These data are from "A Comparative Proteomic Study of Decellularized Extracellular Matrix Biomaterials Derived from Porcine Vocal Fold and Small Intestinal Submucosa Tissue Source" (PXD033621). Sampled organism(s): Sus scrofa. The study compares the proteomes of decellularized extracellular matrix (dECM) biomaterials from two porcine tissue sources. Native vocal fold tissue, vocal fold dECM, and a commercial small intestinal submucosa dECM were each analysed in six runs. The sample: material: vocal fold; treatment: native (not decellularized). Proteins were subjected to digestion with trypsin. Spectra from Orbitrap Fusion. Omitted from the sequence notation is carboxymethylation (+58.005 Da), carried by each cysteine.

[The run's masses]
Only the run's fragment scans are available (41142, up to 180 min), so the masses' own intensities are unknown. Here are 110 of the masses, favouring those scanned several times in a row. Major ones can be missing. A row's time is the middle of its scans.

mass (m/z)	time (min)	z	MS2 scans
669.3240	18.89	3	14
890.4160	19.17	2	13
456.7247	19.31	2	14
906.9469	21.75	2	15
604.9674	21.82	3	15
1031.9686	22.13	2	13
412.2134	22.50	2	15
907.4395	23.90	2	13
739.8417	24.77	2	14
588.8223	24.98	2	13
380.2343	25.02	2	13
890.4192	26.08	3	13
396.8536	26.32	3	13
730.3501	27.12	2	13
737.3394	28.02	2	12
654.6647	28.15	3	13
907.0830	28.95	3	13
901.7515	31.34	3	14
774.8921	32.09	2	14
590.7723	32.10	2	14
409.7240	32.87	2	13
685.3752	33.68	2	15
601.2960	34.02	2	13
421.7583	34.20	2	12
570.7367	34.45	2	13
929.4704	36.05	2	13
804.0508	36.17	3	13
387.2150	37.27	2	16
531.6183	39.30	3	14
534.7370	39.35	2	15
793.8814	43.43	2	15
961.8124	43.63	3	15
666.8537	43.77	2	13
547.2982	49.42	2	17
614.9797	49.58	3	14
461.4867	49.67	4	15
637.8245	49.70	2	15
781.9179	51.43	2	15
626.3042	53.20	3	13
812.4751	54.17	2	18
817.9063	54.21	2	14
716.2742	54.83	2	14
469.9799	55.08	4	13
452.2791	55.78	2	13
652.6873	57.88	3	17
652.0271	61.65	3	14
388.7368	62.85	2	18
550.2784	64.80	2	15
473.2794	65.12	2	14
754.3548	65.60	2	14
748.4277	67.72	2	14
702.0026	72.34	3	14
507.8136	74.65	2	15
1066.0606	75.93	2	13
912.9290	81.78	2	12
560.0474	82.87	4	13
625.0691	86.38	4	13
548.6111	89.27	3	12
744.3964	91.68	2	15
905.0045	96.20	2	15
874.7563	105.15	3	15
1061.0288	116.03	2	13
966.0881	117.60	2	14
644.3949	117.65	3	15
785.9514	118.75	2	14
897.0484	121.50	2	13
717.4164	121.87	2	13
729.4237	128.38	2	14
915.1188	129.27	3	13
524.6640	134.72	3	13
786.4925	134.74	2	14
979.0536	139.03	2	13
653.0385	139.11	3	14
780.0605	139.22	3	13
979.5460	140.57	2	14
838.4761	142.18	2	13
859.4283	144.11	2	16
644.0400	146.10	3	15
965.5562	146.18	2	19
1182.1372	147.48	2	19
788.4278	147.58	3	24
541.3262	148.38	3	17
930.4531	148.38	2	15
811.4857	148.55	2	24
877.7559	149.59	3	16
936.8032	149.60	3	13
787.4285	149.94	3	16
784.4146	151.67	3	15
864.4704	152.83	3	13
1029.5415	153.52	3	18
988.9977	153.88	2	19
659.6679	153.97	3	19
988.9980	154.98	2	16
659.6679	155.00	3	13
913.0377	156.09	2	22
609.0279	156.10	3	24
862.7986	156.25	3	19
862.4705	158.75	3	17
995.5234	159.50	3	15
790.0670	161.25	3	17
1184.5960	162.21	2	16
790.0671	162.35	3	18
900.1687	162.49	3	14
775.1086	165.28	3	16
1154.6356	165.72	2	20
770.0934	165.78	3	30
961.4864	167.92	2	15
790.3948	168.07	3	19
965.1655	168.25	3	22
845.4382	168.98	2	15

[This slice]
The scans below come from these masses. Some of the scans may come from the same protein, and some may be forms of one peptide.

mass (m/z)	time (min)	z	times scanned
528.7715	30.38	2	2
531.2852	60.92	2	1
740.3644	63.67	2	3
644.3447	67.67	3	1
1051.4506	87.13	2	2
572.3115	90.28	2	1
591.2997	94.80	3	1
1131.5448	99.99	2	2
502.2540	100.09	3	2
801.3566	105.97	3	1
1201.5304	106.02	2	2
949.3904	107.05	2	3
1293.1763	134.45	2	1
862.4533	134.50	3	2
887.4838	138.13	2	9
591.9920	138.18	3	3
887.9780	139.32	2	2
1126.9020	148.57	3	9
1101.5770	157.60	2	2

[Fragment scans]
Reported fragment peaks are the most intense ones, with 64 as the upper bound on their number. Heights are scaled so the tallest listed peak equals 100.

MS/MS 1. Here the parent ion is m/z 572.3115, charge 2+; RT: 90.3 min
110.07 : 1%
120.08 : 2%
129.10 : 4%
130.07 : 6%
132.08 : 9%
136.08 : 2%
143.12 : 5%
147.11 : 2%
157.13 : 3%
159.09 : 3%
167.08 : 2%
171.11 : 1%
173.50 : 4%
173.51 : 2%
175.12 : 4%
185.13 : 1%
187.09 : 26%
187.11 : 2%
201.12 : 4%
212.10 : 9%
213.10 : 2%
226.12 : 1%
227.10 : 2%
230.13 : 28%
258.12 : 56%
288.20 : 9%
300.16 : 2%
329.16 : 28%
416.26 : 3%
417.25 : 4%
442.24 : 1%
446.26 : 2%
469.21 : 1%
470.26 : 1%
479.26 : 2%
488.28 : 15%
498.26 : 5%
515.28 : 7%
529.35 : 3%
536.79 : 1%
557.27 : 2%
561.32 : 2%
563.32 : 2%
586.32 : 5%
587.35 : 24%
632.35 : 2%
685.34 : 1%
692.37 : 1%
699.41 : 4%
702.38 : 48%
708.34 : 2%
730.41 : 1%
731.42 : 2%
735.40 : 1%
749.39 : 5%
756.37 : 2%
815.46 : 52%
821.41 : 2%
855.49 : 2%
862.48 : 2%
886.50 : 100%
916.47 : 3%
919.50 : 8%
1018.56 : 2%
Peaks accounted for:
175.12,y1 +R
288.20,y2 +L
417.25,y3 +E
488.28,y4 +A
587.35,y5 +V
702.38,y6 +D
815.46,y7 +L
886.50,y8 +A
536.79,y9^2 +W
258.12,b2 +AW
329.16,b3 +A
442.24,b4 +L
557.27,b5 +D
230.13,a2
143.12,int VA-CO
157.13,int AL-CO
171.11,int VA
185.13,int AL
300.16,int ALD
159.09,imm(W)
Plausible peptides:
1) AWALDVAELR - 0.99
Protein: Alanine aminotransferase 1 (PPP1R16A, A0A287BMB4)

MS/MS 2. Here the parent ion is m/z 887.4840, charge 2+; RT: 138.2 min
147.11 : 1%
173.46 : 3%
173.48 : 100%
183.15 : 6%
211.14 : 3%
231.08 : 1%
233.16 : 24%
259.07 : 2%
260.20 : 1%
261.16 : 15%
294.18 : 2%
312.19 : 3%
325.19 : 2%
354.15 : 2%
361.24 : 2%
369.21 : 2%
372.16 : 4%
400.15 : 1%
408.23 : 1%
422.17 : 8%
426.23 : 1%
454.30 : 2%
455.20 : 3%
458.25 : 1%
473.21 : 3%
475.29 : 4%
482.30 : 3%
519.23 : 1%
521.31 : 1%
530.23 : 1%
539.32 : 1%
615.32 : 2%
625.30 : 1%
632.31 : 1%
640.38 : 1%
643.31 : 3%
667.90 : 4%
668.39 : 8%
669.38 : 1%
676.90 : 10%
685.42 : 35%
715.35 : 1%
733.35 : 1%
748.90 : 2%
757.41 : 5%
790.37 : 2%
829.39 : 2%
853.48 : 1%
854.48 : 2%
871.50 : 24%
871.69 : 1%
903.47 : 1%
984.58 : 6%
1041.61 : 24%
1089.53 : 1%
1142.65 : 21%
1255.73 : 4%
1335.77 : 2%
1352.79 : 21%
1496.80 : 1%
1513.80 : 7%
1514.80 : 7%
Peaks accounted for:
147.11,y1 +K
260.20,y2 +L
361.24,y3 +T
475.29,y4 +N
685.42,y6 +PI
871.50,y7 +W
984.58,y8 +L
1041.61,y9 +G
521.31,y9^2
1142.65,y10 +T
1255.73,y11 +L
1352.79,y12 +P
676.90,y12^2
1513.80,y13 +C
757.41,y13^2
261.16,b2 +FI
422.17,b3 +C
519.23,b4 +P
632.31,b5 +L
733.35,b6 +T
790.37,b7 +G
903.47,b8 +L
1089.53,b9 +W
668.39,y6-NH3
853.48,y7-H2O
854.48,y7-NH3
1335.77,y12-NH3
667.90,y12-H2O^2
748.90,y13-NH3^2
715.35,b6-H2O
233.16,a2
183.15,int PL-CO
211.14,int PL
231.08,int CP-CO
259.07,int CP
294.18,int PLT-H2O
312.19,int PLT
325.19,int PIN
369.21,int PLTG
372.16,int ICP
426.23,int PINT
473.21,int CPLT
482.30,int PLTGL
539.32,int PINTL
1514.80,y13+i
Plausible peptides:
1) FICPLTGLWPINTLK - 0.99
Protein: Beta-2-glycoprotein 1 (APOH, A0A8D1VIU0)

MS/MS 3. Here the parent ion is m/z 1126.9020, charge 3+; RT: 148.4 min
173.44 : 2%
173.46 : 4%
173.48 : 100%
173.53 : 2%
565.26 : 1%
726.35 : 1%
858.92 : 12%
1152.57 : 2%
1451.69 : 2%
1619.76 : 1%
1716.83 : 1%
Peaks accounted for:
1152.57,y10
1451.69,y13 +PSD
726.35,y13^2
1619.76,y15 +PA
1716.83,y16 +P
858.92,y16^2
Plausible peptides:
1) LCPPTPGQVLLDAVLSPPAPSDPSFAQFQAEK - 0.60
2) something else - 0.40
Protein: Alanine aminotransferase 1 (PPP1R16A, A0A287BMB4), if the peptide is right

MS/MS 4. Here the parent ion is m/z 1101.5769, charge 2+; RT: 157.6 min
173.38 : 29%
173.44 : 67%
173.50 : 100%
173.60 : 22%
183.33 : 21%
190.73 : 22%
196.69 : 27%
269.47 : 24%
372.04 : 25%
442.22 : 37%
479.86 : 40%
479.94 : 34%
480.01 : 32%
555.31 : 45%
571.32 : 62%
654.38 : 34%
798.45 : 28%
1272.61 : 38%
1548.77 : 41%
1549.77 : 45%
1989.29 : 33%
Peaks accounted for:
571.32,y5
798.45,y7 +NL
1272.61,y11
1548.77,y13 +YL
442.22,b4
555.31,b5 +L
654.38,b6 +V
1549.77,y13+i
Plausible peptides:
1) DVLNLVYLCEALNLPEVAR - 0.90
Protein: UDP-glucose 6-dehydrogenase (UGDH, I3LIM2)

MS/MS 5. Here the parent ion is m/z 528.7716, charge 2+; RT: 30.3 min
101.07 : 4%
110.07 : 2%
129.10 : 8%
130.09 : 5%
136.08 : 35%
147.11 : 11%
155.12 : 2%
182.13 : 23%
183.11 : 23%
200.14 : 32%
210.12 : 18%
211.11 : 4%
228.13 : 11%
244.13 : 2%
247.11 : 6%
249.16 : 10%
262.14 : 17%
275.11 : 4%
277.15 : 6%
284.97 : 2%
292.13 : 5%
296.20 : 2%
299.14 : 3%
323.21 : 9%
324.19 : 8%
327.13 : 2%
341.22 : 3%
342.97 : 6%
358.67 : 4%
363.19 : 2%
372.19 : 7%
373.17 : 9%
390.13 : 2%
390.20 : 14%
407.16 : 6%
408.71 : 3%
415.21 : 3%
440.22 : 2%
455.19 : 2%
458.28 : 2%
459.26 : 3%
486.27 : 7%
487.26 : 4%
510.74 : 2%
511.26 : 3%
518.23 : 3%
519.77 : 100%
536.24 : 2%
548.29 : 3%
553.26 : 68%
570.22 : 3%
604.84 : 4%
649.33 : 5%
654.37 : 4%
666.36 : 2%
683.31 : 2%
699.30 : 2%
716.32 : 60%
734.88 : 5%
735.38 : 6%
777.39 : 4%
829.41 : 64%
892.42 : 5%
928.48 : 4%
Peaks accounted for:
147.11,y1 +K
262.14,y2 +D
390.20,y3 +Q
553.26,y4 +Y
716.32,y5 +Y
358.67,y5^2
829.41,y6 +L
415.21,y6^2
928.48,y7 +V
228.13,b2 +QV
341.22,b3 +L
129.10,y1-H2O
130.09,y1-NH3
244.13,y2-H2O
372.19,y3-H2O
373.17,y3-NH3
536.24,y4-NH3
699.30,y5-NH3
210.12,b2-H2O
211.11,b2-NH3
323.21,b3-H2O
324.19,b3-NH3
486.27,b4-H2O
487.26,b4-NH3
649.33,b5-H2O
777.39,b6-H2O
892.42,b7-H2O
101.07,a1
200.14,a2
519.77,p-H2O^2
249.16,int LY-CO
277.15,int LY
292.13,int YQ
299.14,int YY-CO
327.13,int YY
407.16,int YQD
440.22,int LYY
455.19,int YYQ
570.22,int YYQD
136.08,imm(Y)
Plausible peptides:
1) QVLYYQDK - 0.99
Protein: Beta-2-glycoprotein 1 (APOH, A0A8D1VIU0)

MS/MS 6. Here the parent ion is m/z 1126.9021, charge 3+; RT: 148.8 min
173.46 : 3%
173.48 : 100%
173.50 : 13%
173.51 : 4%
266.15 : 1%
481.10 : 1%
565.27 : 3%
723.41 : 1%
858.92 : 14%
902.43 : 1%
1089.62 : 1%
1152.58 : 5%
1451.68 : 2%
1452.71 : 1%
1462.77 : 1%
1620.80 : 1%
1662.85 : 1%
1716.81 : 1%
Peaks accounted for:
1152.58,y10
1451.68,y13 +PSD
1716.81,y16 +PPA
858.92,y16^2
902.43,y17^2 +S
1462.77,b14
1662.85,b16 +LS
Plausible peptides:
1) LCPPTPGQVLLDAVLSPPAPSDPSFAQFQAEK - 0.60
2) something else - 0.40
Protein: Alanine aminotransferase 1 (PPP1R16A, A0A287BMB4), if the peptide is right

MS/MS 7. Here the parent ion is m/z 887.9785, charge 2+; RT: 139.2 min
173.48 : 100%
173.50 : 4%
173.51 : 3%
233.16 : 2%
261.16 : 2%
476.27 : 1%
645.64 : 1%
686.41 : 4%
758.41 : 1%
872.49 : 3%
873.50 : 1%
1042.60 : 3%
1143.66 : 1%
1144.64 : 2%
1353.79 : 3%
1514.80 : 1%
Relative to scan 2, this peptide measures about 0.99 Da heavier. Shared peaks include that scan's b2. Shifted by that mass: that scan's y4 to 476.27, y6 to 686.41, y7 to 872.49, y9 to 1042.60, y10 to 1143.66.
Peaks accounted for:
476.27,y4
686.41,y6 +PI
872.49,y7 +W
1042.60,y9 +GL
1143.66,y10 +T
1353.79,y12 +PL
1514.80,y13 +C
261.16,b2 +FI
233.16,a2
Plausible peptides:
1) FICPLTGLWPIN(deam)TLK - 0.90
Protein: Beta-2-glycoprotein 1 (APOH, A0A8D1VIU0)

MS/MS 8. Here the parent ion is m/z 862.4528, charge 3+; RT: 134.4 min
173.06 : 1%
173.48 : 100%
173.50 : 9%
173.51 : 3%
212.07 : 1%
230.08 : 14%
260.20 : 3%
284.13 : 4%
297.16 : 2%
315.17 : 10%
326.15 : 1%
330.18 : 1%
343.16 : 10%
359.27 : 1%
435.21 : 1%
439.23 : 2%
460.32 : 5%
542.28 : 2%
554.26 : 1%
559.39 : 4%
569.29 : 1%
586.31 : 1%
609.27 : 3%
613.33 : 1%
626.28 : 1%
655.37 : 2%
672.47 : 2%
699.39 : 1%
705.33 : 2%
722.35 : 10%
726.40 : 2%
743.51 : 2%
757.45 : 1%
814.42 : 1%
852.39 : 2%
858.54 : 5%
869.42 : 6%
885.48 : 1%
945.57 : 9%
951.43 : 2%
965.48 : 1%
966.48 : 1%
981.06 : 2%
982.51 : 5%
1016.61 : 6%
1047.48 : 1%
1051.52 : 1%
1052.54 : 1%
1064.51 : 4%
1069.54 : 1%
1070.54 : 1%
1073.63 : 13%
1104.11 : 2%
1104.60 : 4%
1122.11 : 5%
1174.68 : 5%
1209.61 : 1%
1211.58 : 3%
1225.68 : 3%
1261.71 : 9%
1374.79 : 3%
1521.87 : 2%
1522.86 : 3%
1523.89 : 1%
Peaks accounted for:
260.20,y2 +LK
359.27,y3 +V
460.32,y4 +T
559.39,y5 +V
672.47,y6 +I
743.51,y7 +A
858.54,y8 +D
945.57,y9 +S
1016.61,y10 +A
1073.63,y11 +G
1174.68,y12 +T
1261.71,y13 +S
1374.79,y14 +L
1521.87,y15 +F
1122.11,y22^2
173.06,b2 +DG
230.08,b3 +G
343.16,b4 +I
626.28,b7 +PAD
951.43,b10 +PNN
1064.51,b11 +I
1211.58,b12 +F
212.07,b3-H2O
705.33,b8-H2O
1047.48,b11-NH3
315.17,a4
284.13,int PAD
326.15,int PNN
439.23,int PNNI
609.27,int PADPNN
699.39,int PNNIFL
1522.86,y15+i
Plausible peptides:
1) DGGIPADPNNIFLSTGASDAIVTVLK - 0.99
Protein: Alanine aminotransferase 1 (PPP1R16A, A0A287BMB4)

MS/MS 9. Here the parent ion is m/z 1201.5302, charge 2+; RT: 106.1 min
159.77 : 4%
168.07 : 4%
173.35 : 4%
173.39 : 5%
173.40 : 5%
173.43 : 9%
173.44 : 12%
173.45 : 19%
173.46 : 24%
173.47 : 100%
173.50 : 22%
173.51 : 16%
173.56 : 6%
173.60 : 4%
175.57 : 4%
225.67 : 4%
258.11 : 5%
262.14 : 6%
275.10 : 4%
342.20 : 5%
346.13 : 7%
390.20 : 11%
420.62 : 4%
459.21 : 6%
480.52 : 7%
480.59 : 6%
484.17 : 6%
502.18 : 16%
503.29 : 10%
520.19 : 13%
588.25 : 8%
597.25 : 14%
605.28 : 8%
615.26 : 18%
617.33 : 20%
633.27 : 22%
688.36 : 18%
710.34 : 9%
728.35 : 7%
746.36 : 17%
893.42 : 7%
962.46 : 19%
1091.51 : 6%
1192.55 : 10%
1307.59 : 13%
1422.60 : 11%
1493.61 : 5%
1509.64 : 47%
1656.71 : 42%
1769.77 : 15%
Peaks accounted for:
262.14,y2 +DK
390.20,y3 +Q
503.29,y4 +L
617.33,y5 +N
688.36,y6 +A
962.46,y8 +CL
1091.51,y9 +E
1192.55,y10 +T
1307.59,y11 +D
1422.60,y12 +D
1509.64,y13 +S
1656.71,y14 +F
1769.77,y15 +L
520.19,b5
633.27,b6 +L
746.36,b7 +L
893.42,b8 +F
258.11,b3-H2O
502.18,b5-H2O
615.26,b6-H2O
728.35,b7-H2O
605.28,a6
342.20,int DLL
346.13,int TED
459.21,int TEDL
Plausible peptides:
1) SSTEDLLFSDDTECLANLQDK - 0.99
Protein: Inhibitor of carbonic anhydrase (INHCA, Q29545)

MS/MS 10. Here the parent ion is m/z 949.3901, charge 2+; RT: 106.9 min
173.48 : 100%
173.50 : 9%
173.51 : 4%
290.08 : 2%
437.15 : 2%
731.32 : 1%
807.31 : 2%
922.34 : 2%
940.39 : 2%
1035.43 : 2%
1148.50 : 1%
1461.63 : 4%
Peaks accounted for:
807.31,y7
922.34,y8 +D
1035.43,y9 +L
1148.50,y10 +L
1461.63,y13 +PSE
731.32,y13^2
290.08,b2 +QC
437.15,b3 +F
940.39,p-H2O^2
Plausible peptides:
1) QCFPSELLDACTFHGN - 0.90
Protein: Inhibitor of carbonic anhydrase (INHCA, Q29545)

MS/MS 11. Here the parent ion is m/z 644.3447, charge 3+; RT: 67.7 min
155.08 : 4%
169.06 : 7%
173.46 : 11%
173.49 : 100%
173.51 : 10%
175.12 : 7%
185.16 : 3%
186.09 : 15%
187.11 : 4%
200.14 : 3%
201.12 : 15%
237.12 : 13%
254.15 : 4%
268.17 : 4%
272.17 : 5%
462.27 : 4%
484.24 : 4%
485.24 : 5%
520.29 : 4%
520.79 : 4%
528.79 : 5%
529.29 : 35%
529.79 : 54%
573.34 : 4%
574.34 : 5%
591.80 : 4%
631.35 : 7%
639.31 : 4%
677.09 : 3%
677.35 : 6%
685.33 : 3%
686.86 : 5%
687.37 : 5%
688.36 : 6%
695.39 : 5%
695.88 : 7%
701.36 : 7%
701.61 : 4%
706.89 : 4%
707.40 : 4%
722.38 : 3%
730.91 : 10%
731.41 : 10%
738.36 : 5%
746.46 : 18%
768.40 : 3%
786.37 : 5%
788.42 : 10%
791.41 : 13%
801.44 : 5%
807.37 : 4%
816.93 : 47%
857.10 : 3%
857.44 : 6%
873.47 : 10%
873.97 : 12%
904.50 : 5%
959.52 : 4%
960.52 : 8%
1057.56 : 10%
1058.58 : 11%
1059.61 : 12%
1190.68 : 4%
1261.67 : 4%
Peaks accounted for:
175.12,y1 +R
746.46,y6
1190.68,y10
631.35,y11^2 +A
695.39,y12^2 +Q
730.91,y13^2 +A
788.42,y14^2 +D
816.93,y15^2 +G
873.47,y16^2 +I
186.09,b2 +AN
169.06,b2-NH3
731.41,y13^2+i
873.97,y16^2+i
Plausible peptides:
1) ANIGDAQAMGQKPITFLR - 0.99
Protein: Alanine aminotransferase 1 (PPP1R16A, A0A287BMB4)

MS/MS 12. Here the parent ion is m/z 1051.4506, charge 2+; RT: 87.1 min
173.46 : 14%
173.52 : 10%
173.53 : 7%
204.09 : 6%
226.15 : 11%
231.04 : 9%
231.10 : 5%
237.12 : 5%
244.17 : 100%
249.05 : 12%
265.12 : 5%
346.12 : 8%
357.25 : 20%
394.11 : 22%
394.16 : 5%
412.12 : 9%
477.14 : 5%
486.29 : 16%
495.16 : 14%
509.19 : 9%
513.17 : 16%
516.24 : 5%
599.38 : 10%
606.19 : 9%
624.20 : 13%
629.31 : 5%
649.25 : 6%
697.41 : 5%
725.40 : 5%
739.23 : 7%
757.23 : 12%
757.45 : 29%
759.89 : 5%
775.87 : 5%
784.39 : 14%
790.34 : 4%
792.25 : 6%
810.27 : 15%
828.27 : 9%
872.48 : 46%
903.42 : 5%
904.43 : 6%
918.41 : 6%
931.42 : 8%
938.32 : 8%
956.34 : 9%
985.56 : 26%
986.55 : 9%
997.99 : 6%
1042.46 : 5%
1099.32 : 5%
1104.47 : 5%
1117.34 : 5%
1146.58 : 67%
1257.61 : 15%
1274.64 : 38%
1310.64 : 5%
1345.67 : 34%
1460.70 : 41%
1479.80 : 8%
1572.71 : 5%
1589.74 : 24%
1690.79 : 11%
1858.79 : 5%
Peaks accounted for:
244.17,y2 +PK
357.25,y3 +I
486.29,y4 +E
599.38,y5 +I
757.45,y7 +GT
872.48,y8 +D
985.56,y9 +I
1146.58,y10 +C
1274.64,y11 +Q
1345.67,y12 +A
1460.70,y13 +D
1589.74,y14 +E
1690.79,y15 +T
249.05,b2 +CS
412.12,b3 +Y
513.17,b4 +T
757.23,b6 +ED
828.27,b7 +A
956.34,b8 +Q
1117.34,b9 +C
226.15,y2-H2O
1257.61,y11-NH3
629.31,y11-NH3^2
1572.71,y14-NH3
231.04,b2-H2O
394.11,b3-H2O
495.16,b4-H2O
624.20,b5-H2O
739.23,b6-H2O
810.27,b7-H2O
938.32,b8-H2O
231.10,int TE
265.12,int YT
346.12,int TED
509.19,int YTED
Plausible peptides:
1) CSYTEDAQCIDGTIEIPK - 0.99
Protein: Beta-2-glycoprotein 1 (APOH, A0A8D1VIU0)

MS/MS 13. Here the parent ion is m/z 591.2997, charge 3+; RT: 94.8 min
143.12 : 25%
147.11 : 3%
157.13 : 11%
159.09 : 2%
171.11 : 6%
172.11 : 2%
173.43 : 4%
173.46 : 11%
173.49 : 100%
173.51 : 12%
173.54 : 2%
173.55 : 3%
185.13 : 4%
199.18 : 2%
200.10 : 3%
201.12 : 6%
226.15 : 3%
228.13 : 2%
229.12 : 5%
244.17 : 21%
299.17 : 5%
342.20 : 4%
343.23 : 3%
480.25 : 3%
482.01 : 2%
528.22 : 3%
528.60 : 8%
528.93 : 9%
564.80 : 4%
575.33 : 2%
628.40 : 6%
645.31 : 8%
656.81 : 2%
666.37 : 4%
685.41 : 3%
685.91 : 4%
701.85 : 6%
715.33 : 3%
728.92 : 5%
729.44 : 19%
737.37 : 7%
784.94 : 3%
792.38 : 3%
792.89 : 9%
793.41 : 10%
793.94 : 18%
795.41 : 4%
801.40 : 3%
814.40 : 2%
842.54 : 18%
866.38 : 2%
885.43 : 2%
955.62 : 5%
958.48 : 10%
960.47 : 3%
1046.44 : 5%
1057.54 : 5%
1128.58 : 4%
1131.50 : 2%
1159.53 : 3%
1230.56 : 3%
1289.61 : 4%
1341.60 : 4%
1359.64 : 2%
Peaks accounted for:
147.11,y1 +K
244.17,y2 +P
343.23,y3 +V
666.37,y5 +HW
795.41,y6 +E
958.48,y7 +Y
1057.54,y8 +V
1128.58,y9 +A
564.80,y9^2
1289.61,y10 +C
645.31,y10^2
701.85,y11^2 +L
737.37,y12^2 +A
801.40,y13^2 +Q
171.11,b2 +AV
299.17,b3 +Q
814.40,b8
715.33,b12^2
226.15,y2-H2O
792.38,y13-H2O^2
792.89,y13-NH3^2
143.12,a2
159.09,imm(W)
Plausible peptides:
1) AVQALCAVYEHWVPK - 0.99
Protein: UDP-glucose 6-dehydrogenase (UGDH, I3LIM2)

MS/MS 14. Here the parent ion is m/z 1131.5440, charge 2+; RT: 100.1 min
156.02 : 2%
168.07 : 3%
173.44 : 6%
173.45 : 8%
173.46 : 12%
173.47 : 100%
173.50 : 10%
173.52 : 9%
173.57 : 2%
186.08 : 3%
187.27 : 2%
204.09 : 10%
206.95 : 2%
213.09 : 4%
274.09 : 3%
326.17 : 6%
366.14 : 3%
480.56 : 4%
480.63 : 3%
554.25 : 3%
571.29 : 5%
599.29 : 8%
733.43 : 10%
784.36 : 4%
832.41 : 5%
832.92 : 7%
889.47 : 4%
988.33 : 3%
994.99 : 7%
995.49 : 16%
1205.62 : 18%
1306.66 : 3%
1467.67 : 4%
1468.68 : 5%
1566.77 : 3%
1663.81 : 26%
Peaks accounted for:
733.43,y7
995.49,y9 +TC
1205.62,y11 +PI
1306.66,y12 +T
1467.67,y13 +C
1566.77,y14 +V
1663.81,y15 +P
832.41,y15^2
994.99,y18^2 +PDL
599.29,b5
571.29,a5
326.17,int PDL
832.92,y15^2+i
1468.68,y13+i
Plausible peptides:
1) WSPDLPVCTPITCPPPPTPK - 0.90
Protein: Beta-2-glycoprotein 1 (APOH, A0A8D1VIU0)

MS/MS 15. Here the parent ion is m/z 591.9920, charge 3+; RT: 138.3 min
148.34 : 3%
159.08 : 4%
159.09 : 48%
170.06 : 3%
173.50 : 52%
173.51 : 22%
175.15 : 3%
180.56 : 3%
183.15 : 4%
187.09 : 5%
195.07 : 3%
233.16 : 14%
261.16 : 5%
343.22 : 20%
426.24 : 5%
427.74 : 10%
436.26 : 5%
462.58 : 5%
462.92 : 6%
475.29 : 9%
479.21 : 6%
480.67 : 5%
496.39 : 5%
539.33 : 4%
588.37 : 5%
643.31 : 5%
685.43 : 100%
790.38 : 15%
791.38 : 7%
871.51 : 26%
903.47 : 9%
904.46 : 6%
Same neutral mass as scan 2, at another charge and at about the same time. Shared peaks include scan 2's b2, b7, b8, y4, y6 and y7.
Peaks accounted for:
475.29,y4
588.37,y5 +I
685.43,y6 +P
343.22,y6^2
871.51,y7 +W
436.26,y7^2
261.16,b2 +FI
790.38,b7
903.47,b8 +L
427.74,y7-NH3^2
233.16,a2
426.24,int PINT
159.09,imm(W)
Plausible peptides:
1) FICPLTGLWPINTLK - 0.90
Protein: Beta-2-glycoprotein 1 (APOH, A0A8D1VIU0)

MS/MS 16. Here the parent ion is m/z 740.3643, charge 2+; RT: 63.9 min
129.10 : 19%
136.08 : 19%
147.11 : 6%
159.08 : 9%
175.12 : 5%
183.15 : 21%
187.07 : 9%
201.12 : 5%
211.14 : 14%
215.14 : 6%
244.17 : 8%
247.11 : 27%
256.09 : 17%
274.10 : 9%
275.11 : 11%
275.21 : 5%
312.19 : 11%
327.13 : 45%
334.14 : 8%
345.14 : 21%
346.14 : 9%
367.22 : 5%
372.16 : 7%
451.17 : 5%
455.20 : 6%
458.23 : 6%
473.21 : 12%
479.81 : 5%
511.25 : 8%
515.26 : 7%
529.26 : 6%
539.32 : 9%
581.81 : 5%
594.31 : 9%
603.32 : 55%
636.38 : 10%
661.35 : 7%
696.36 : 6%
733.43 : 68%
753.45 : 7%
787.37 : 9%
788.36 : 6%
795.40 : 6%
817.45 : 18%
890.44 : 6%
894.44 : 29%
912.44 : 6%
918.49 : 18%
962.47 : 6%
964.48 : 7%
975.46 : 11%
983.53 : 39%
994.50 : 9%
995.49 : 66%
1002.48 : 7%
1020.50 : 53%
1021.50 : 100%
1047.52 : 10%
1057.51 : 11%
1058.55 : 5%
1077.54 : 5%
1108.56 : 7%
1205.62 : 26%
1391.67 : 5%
Peaks accounted for:
147.11,y1 +K
244.17,y2 +P
539.32,y5 +PPT
636.38,y6 +P
733.43,y7 +P
367.22,y7^2
894.44,y8 +C
995.49,y9 +T
1108.56,y10 +I
1205.62,y11 +P
603.32,y11^2
275.11,b2 +CL
372.16,b3 +P
129.10,y1-H2O
594.31,y11-H2O^2
247.11,a2
312.19,int PIT
473.21,int PITC
Plausible peptides:
1) CLPITCPPPPTPK - 0.99
Protein: a variant or close relative of Beta-2-glycoprotein 1 (APOH, A0A8D1VIU0)

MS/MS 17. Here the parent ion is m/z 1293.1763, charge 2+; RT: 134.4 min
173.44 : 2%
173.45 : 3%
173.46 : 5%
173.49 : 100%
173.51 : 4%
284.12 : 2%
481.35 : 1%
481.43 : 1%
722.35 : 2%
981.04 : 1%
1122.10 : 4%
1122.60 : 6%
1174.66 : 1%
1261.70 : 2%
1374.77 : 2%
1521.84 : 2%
Same neutral mass as scan 8, at another charge and at about the same time. Recurring here: that scan's y12, y13, y14, y15 and y22^2.
Peaks accounted for:
1174.66,y12
1261.70,y13 +S
1374.77,y14 +L
1521.84,y15 +F
1122.10,y22^2
1122.60,y22^2+i
Plausible peptides:
1) DGGIPADPNNIFLSTGASDAIVTVLK - 0.60
2) something else - 0.40
Protein: Alanine aminotransferase 1 (PPP1R16A, A0A287BMB4), if the peptide is right

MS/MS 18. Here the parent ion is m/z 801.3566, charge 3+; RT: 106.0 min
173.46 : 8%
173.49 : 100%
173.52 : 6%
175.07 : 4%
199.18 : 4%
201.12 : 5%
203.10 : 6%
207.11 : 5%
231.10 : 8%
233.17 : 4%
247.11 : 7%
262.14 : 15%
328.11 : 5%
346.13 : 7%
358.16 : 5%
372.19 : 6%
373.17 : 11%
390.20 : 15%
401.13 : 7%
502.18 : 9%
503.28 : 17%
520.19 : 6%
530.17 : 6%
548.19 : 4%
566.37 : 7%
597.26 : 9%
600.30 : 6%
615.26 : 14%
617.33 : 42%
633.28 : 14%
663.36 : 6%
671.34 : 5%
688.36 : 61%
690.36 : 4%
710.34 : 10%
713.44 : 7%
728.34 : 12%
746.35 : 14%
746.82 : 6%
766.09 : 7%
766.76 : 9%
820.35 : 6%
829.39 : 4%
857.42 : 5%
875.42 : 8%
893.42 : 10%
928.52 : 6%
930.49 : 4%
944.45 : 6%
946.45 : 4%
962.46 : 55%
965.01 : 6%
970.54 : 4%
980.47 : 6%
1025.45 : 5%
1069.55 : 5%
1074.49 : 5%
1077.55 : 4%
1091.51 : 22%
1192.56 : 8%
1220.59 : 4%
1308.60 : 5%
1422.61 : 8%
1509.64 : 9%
Same neutral mass as scan 9, at another charge and at about the same time. Shared peaks include scan 9's y4, y5, y6, y8, y9, y10, y12 and y13.
Peaks accounted for:
262.14,y2 +DK
390.20,y3 +Q
503.28,y4 +L
617.33,y5 +N
688.36,y6 +A
962.46,y8 +CL
1091.51,y9 +E
1192.56,y10 +T
1422.61,y12 +DD
1509.64,y13 +S
175.07,b2 +SS
520.19,b5 +TED
633.28,b6 +L
746.35,b7 +L
893.42,b8 +F
980.47,b9 +S
372.19,y3-H2O
373.17,y3-NH3
600.30,y5-NH3
671.34,y6-NH3
944.45,y8-H2O
1074.49,y9-NH3
820.35,y14-NH3^2
502.18,b5-H2O
615.26,b6-H2O
728.34,b7-H2O
875.42,b8-H2O
203.10,int TE-CO
231.10,int TE
328.11,int TED-H2O
346.13,int TED
358.16,int EDL
Plausible peptides:
1) SSTEDLLFSDDTECLANLQDK - 0.99
Protein: Inhibitor of carbonic anhydrase (INHCA, Q29545)

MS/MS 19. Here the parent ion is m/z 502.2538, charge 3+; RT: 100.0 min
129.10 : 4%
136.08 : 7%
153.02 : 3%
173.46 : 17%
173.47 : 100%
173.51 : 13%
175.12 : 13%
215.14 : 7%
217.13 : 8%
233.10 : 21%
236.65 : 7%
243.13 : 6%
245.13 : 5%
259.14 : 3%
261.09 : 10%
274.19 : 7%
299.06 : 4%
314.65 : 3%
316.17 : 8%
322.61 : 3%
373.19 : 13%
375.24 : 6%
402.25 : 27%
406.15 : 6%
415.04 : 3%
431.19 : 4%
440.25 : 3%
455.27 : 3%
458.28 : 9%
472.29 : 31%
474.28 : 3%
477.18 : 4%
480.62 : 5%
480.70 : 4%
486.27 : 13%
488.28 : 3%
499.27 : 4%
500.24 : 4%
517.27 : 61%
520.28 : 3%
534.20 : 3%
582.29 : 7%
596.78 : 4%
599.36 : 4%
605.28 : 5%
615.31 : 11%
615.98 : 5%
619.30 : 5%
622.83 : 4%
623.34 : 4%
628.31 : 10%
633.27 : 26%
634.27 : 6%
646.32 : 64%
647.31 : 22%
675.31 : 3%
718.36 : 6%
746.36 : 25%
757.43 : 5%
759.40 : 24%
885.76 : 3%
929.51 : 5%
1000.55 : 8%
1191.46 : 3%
Peaks accounted for:
175.12,y1 +R
274.19,y2 +V
402.25,y4 +GA
517.27,y5 +N(deam)
259.14,y5^2
646.32,y6 +E
759.40,y7 +L
929.51,y9 +GI
1000.55,y10 +A
622.83,y12^2 +PF
261.09,b2 +VC
633.27,b6
746.36,b7 +I
500.24,y5-NH3
628.31,y6-H2O
314.65,y6-H2O^2
233.10,a2
605.28,a6
215.14,int LE-CO
217.13,int PF-CO
243.13,int LE
245.13,int PF
316.17,int PFA
373.19,int PFAG
406.15,int CPF
477.18,int CPFA
486.27,int PFAGI
599.36,int PFAGIL
Plausible peptides:
1) VCPFAGILEN(deam)GAVR - 0.99
Protein: Beta-2-glycoprotein 1 (APOH, A0A8D1VIU0)

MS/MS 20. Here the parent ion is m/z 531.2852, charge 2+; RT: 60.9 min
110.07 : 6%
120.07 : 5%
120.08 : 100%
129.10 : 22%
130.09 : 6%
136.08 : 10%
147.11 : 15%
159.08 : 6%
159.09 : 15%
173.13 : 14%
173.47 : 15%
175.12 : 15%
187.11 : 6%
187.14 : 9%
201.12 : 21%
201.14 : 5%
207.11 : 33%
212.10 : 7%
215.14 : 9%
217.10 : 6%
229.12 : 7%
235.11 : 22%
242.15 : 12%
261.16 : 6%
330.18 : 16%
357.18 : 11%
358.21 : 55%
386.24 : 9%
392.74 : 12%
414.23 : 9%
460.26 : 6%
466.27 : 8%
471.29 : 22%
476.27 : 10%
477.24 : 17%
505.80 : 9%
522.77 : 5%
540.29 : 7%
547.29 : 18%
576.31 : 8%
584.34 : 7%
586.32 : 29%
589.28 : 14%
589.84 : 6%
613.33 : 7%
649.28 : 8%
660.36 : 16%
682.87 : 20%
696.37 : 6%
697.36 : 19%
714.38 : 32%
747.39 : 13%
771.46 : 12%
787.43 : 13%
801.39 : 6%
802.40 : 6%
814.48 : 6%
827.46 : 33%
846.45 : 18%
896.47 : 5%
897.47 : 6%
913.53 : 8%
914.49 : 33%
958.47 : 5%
Peaks accounted for:
147.11,y1 +K
261.16,y2 +N
358.21,y3 +P
471.29,y4 +L
586.32,y5 +D
714.38,y6 +Q
827.46,y7 +L
414.23,y7^2
914.49,y8 +S
235.11,b2 +FS
129.10,y1-H2O
130.09,y1-NH3
696.37,y6-H2O
697.36,y6-NH3
897.47,y8-NH3
217.10,b2-H2O
330.18,b3-H2O
207.11,a2
522.77,p-NH3^2
173.13,int SL-CO
201.12,int SL
212.10,int PN
229.12,int DL
242.15,int LQ
357.18,int LQD
120.08,imm(F)
Plausible peptides:
1) FSLQDLPNK - 0.99
Protein: UDP-glucose 6-dehydrogenase (UGDH, I3LIM2)

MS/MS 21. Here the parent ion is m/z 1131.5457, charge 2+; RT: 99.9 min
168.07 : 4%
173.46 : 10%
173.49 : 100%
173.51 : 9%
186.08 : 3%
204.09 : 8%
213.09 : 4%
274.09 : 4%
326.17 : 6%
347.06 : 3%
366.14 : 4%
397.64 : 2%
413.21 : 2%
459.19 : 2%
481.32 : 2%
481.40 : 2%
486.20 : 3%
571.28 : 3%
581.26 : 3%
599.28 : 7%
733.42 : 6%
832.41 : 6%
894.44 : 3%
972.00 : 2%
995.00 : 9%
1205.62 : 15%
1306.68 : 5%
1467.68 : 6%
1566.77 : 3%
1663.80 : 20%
Same precursor as scan 14 and at about the same time. Shared peaks include that scan's y7, y11, y12, y13, y14, y15, y15^2 and y18^2.
Peaks accounted for:
733.42,y7
894.44,y8 +C
1205.62,y11 +PIT
1306.68,y12 +T
1467.68,y13 +C
1566.77,y14 +V
1663.80,y15 +P
832.41,y15^2
995.00,y18^2 +PDL
486.20,b4
599.28,b5 +L
581.26,b5-H2O
326.17,int PDL
413.21,int SPDL
459.19,int PVCT
Plausible peptides:
1) WSPDLPVCTPITCPPPPTPK - 0.90
Protein: Beta-2-glycoprotein 1 (APOH, A0A8D1VIU0)

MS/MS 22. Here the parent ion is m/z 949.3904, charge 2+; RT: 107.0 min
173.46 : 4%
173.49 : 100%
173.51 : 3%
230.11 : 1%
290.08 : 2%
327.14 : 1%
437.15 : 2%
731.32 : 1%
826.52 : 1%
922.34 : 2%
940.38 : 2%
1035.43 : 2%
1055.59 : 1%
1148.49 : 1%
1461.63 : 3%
The same precursor as scan 10 and at about the same time. Recurring here: scan 10's b2, b3, y8, y9, y10, y13 and y13^2.
Peaks accounted for:
327.14,y3 +HGN
922.34,y8
1035.43,y9 +L
1148.49,y10 +L
1461.63,y13 +PSE
731.32,y13^2
290.08,b2 +QC
437.15,b3 +F
940.38,p-H2O^2
Plausible peptides:
1) QCFPSELLDACTFHGN - 0.90
Protein: Inhibitor of carbonic anhydrase (INHCA, Q29545)

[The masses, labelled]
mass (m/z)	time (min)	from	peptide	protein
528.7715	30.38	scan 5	QVLYYQDK	APOH
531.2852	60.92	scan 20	FSLQDLPNK	UGDH
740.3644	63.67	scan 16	CLPITCPPPPTPK	a variant or close relative of APOH
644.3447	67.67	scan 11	ANIGDAQAMGQKPITFLR	PPP1R16A
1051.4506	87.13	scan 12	CSYTEDAQCIDGTIEIPK	APOH
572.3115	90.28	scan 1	AWALDVAELR	PPP1R16A
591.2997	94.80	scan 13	AVQALCAVYEHWVPK	UGDH
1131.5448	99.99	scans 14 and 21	WSPDLPVCTPITCPPPPTPK	APOH
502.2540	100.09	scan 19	VCPFAGILEN(deam)GAVR	APOH
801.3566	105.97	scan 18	SSTEDLLFSDDTECLANLQDK	INHCA
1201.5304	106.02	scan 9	SSTEDLLFSDDTECLANLQDK	INHCA
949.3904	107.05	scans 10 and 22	QCFPSELLDACTFHGN	INHCA
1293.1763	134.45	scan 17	DGGIPADPNNIFLSTGASDAIVTVLK (uncertain)	PPP1R16A, if the peptide is right
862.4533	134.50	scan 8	DGGIPADPNNIFLSTGASDAIVTVLK	PPP1R16A
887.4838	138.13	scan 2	FICPLTGLWPINTLK	APOH
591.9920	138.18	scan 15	FICPLTGLWPINTLK	APOH
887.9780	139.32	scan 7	FICPLTGLWPIN(deam)TLK	APOH
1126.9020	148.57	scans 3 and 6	LCPPTPGQVLLDAVLSPPAPSDPSFAQFQAEK (uncertain)	PPP1R16A, if the peptide is right
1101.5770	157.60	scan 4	DVLNLVYLCEALNLPEVAR	UGDH

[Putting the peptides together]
- Scans 1, 8 and 11: 3 peptides of Alanine aminotransferase 1 (PPP1R16A, A0A287BMB4). These scans cover residues 627-644, 705-730 and 774-783 of its 1057 residues. Scans 3, 6 and 17 may belong here too.
- Scans 2, 5, 7, 12, 14, 15, 16, 19 and 21: 6 peptides of Beta-2-glycoprotein 1 (APOH, A0A8D1VIU0) or of its close relatives.
- Scans 4, 13 and 20: 3 peptides of UDP-glucose 6-dehydrogenase (UGDH, I3LIM2). These scans cover residues 191-205, 280-298 and 482-490 of its 494 residues.
- Scans 9, 10, 18 and 22: 2 peptides of Inhibitor of carbonic anhydrase (INHCA, Q29545). These scans cover residues 649-669 and 689-704 of its 704 residues.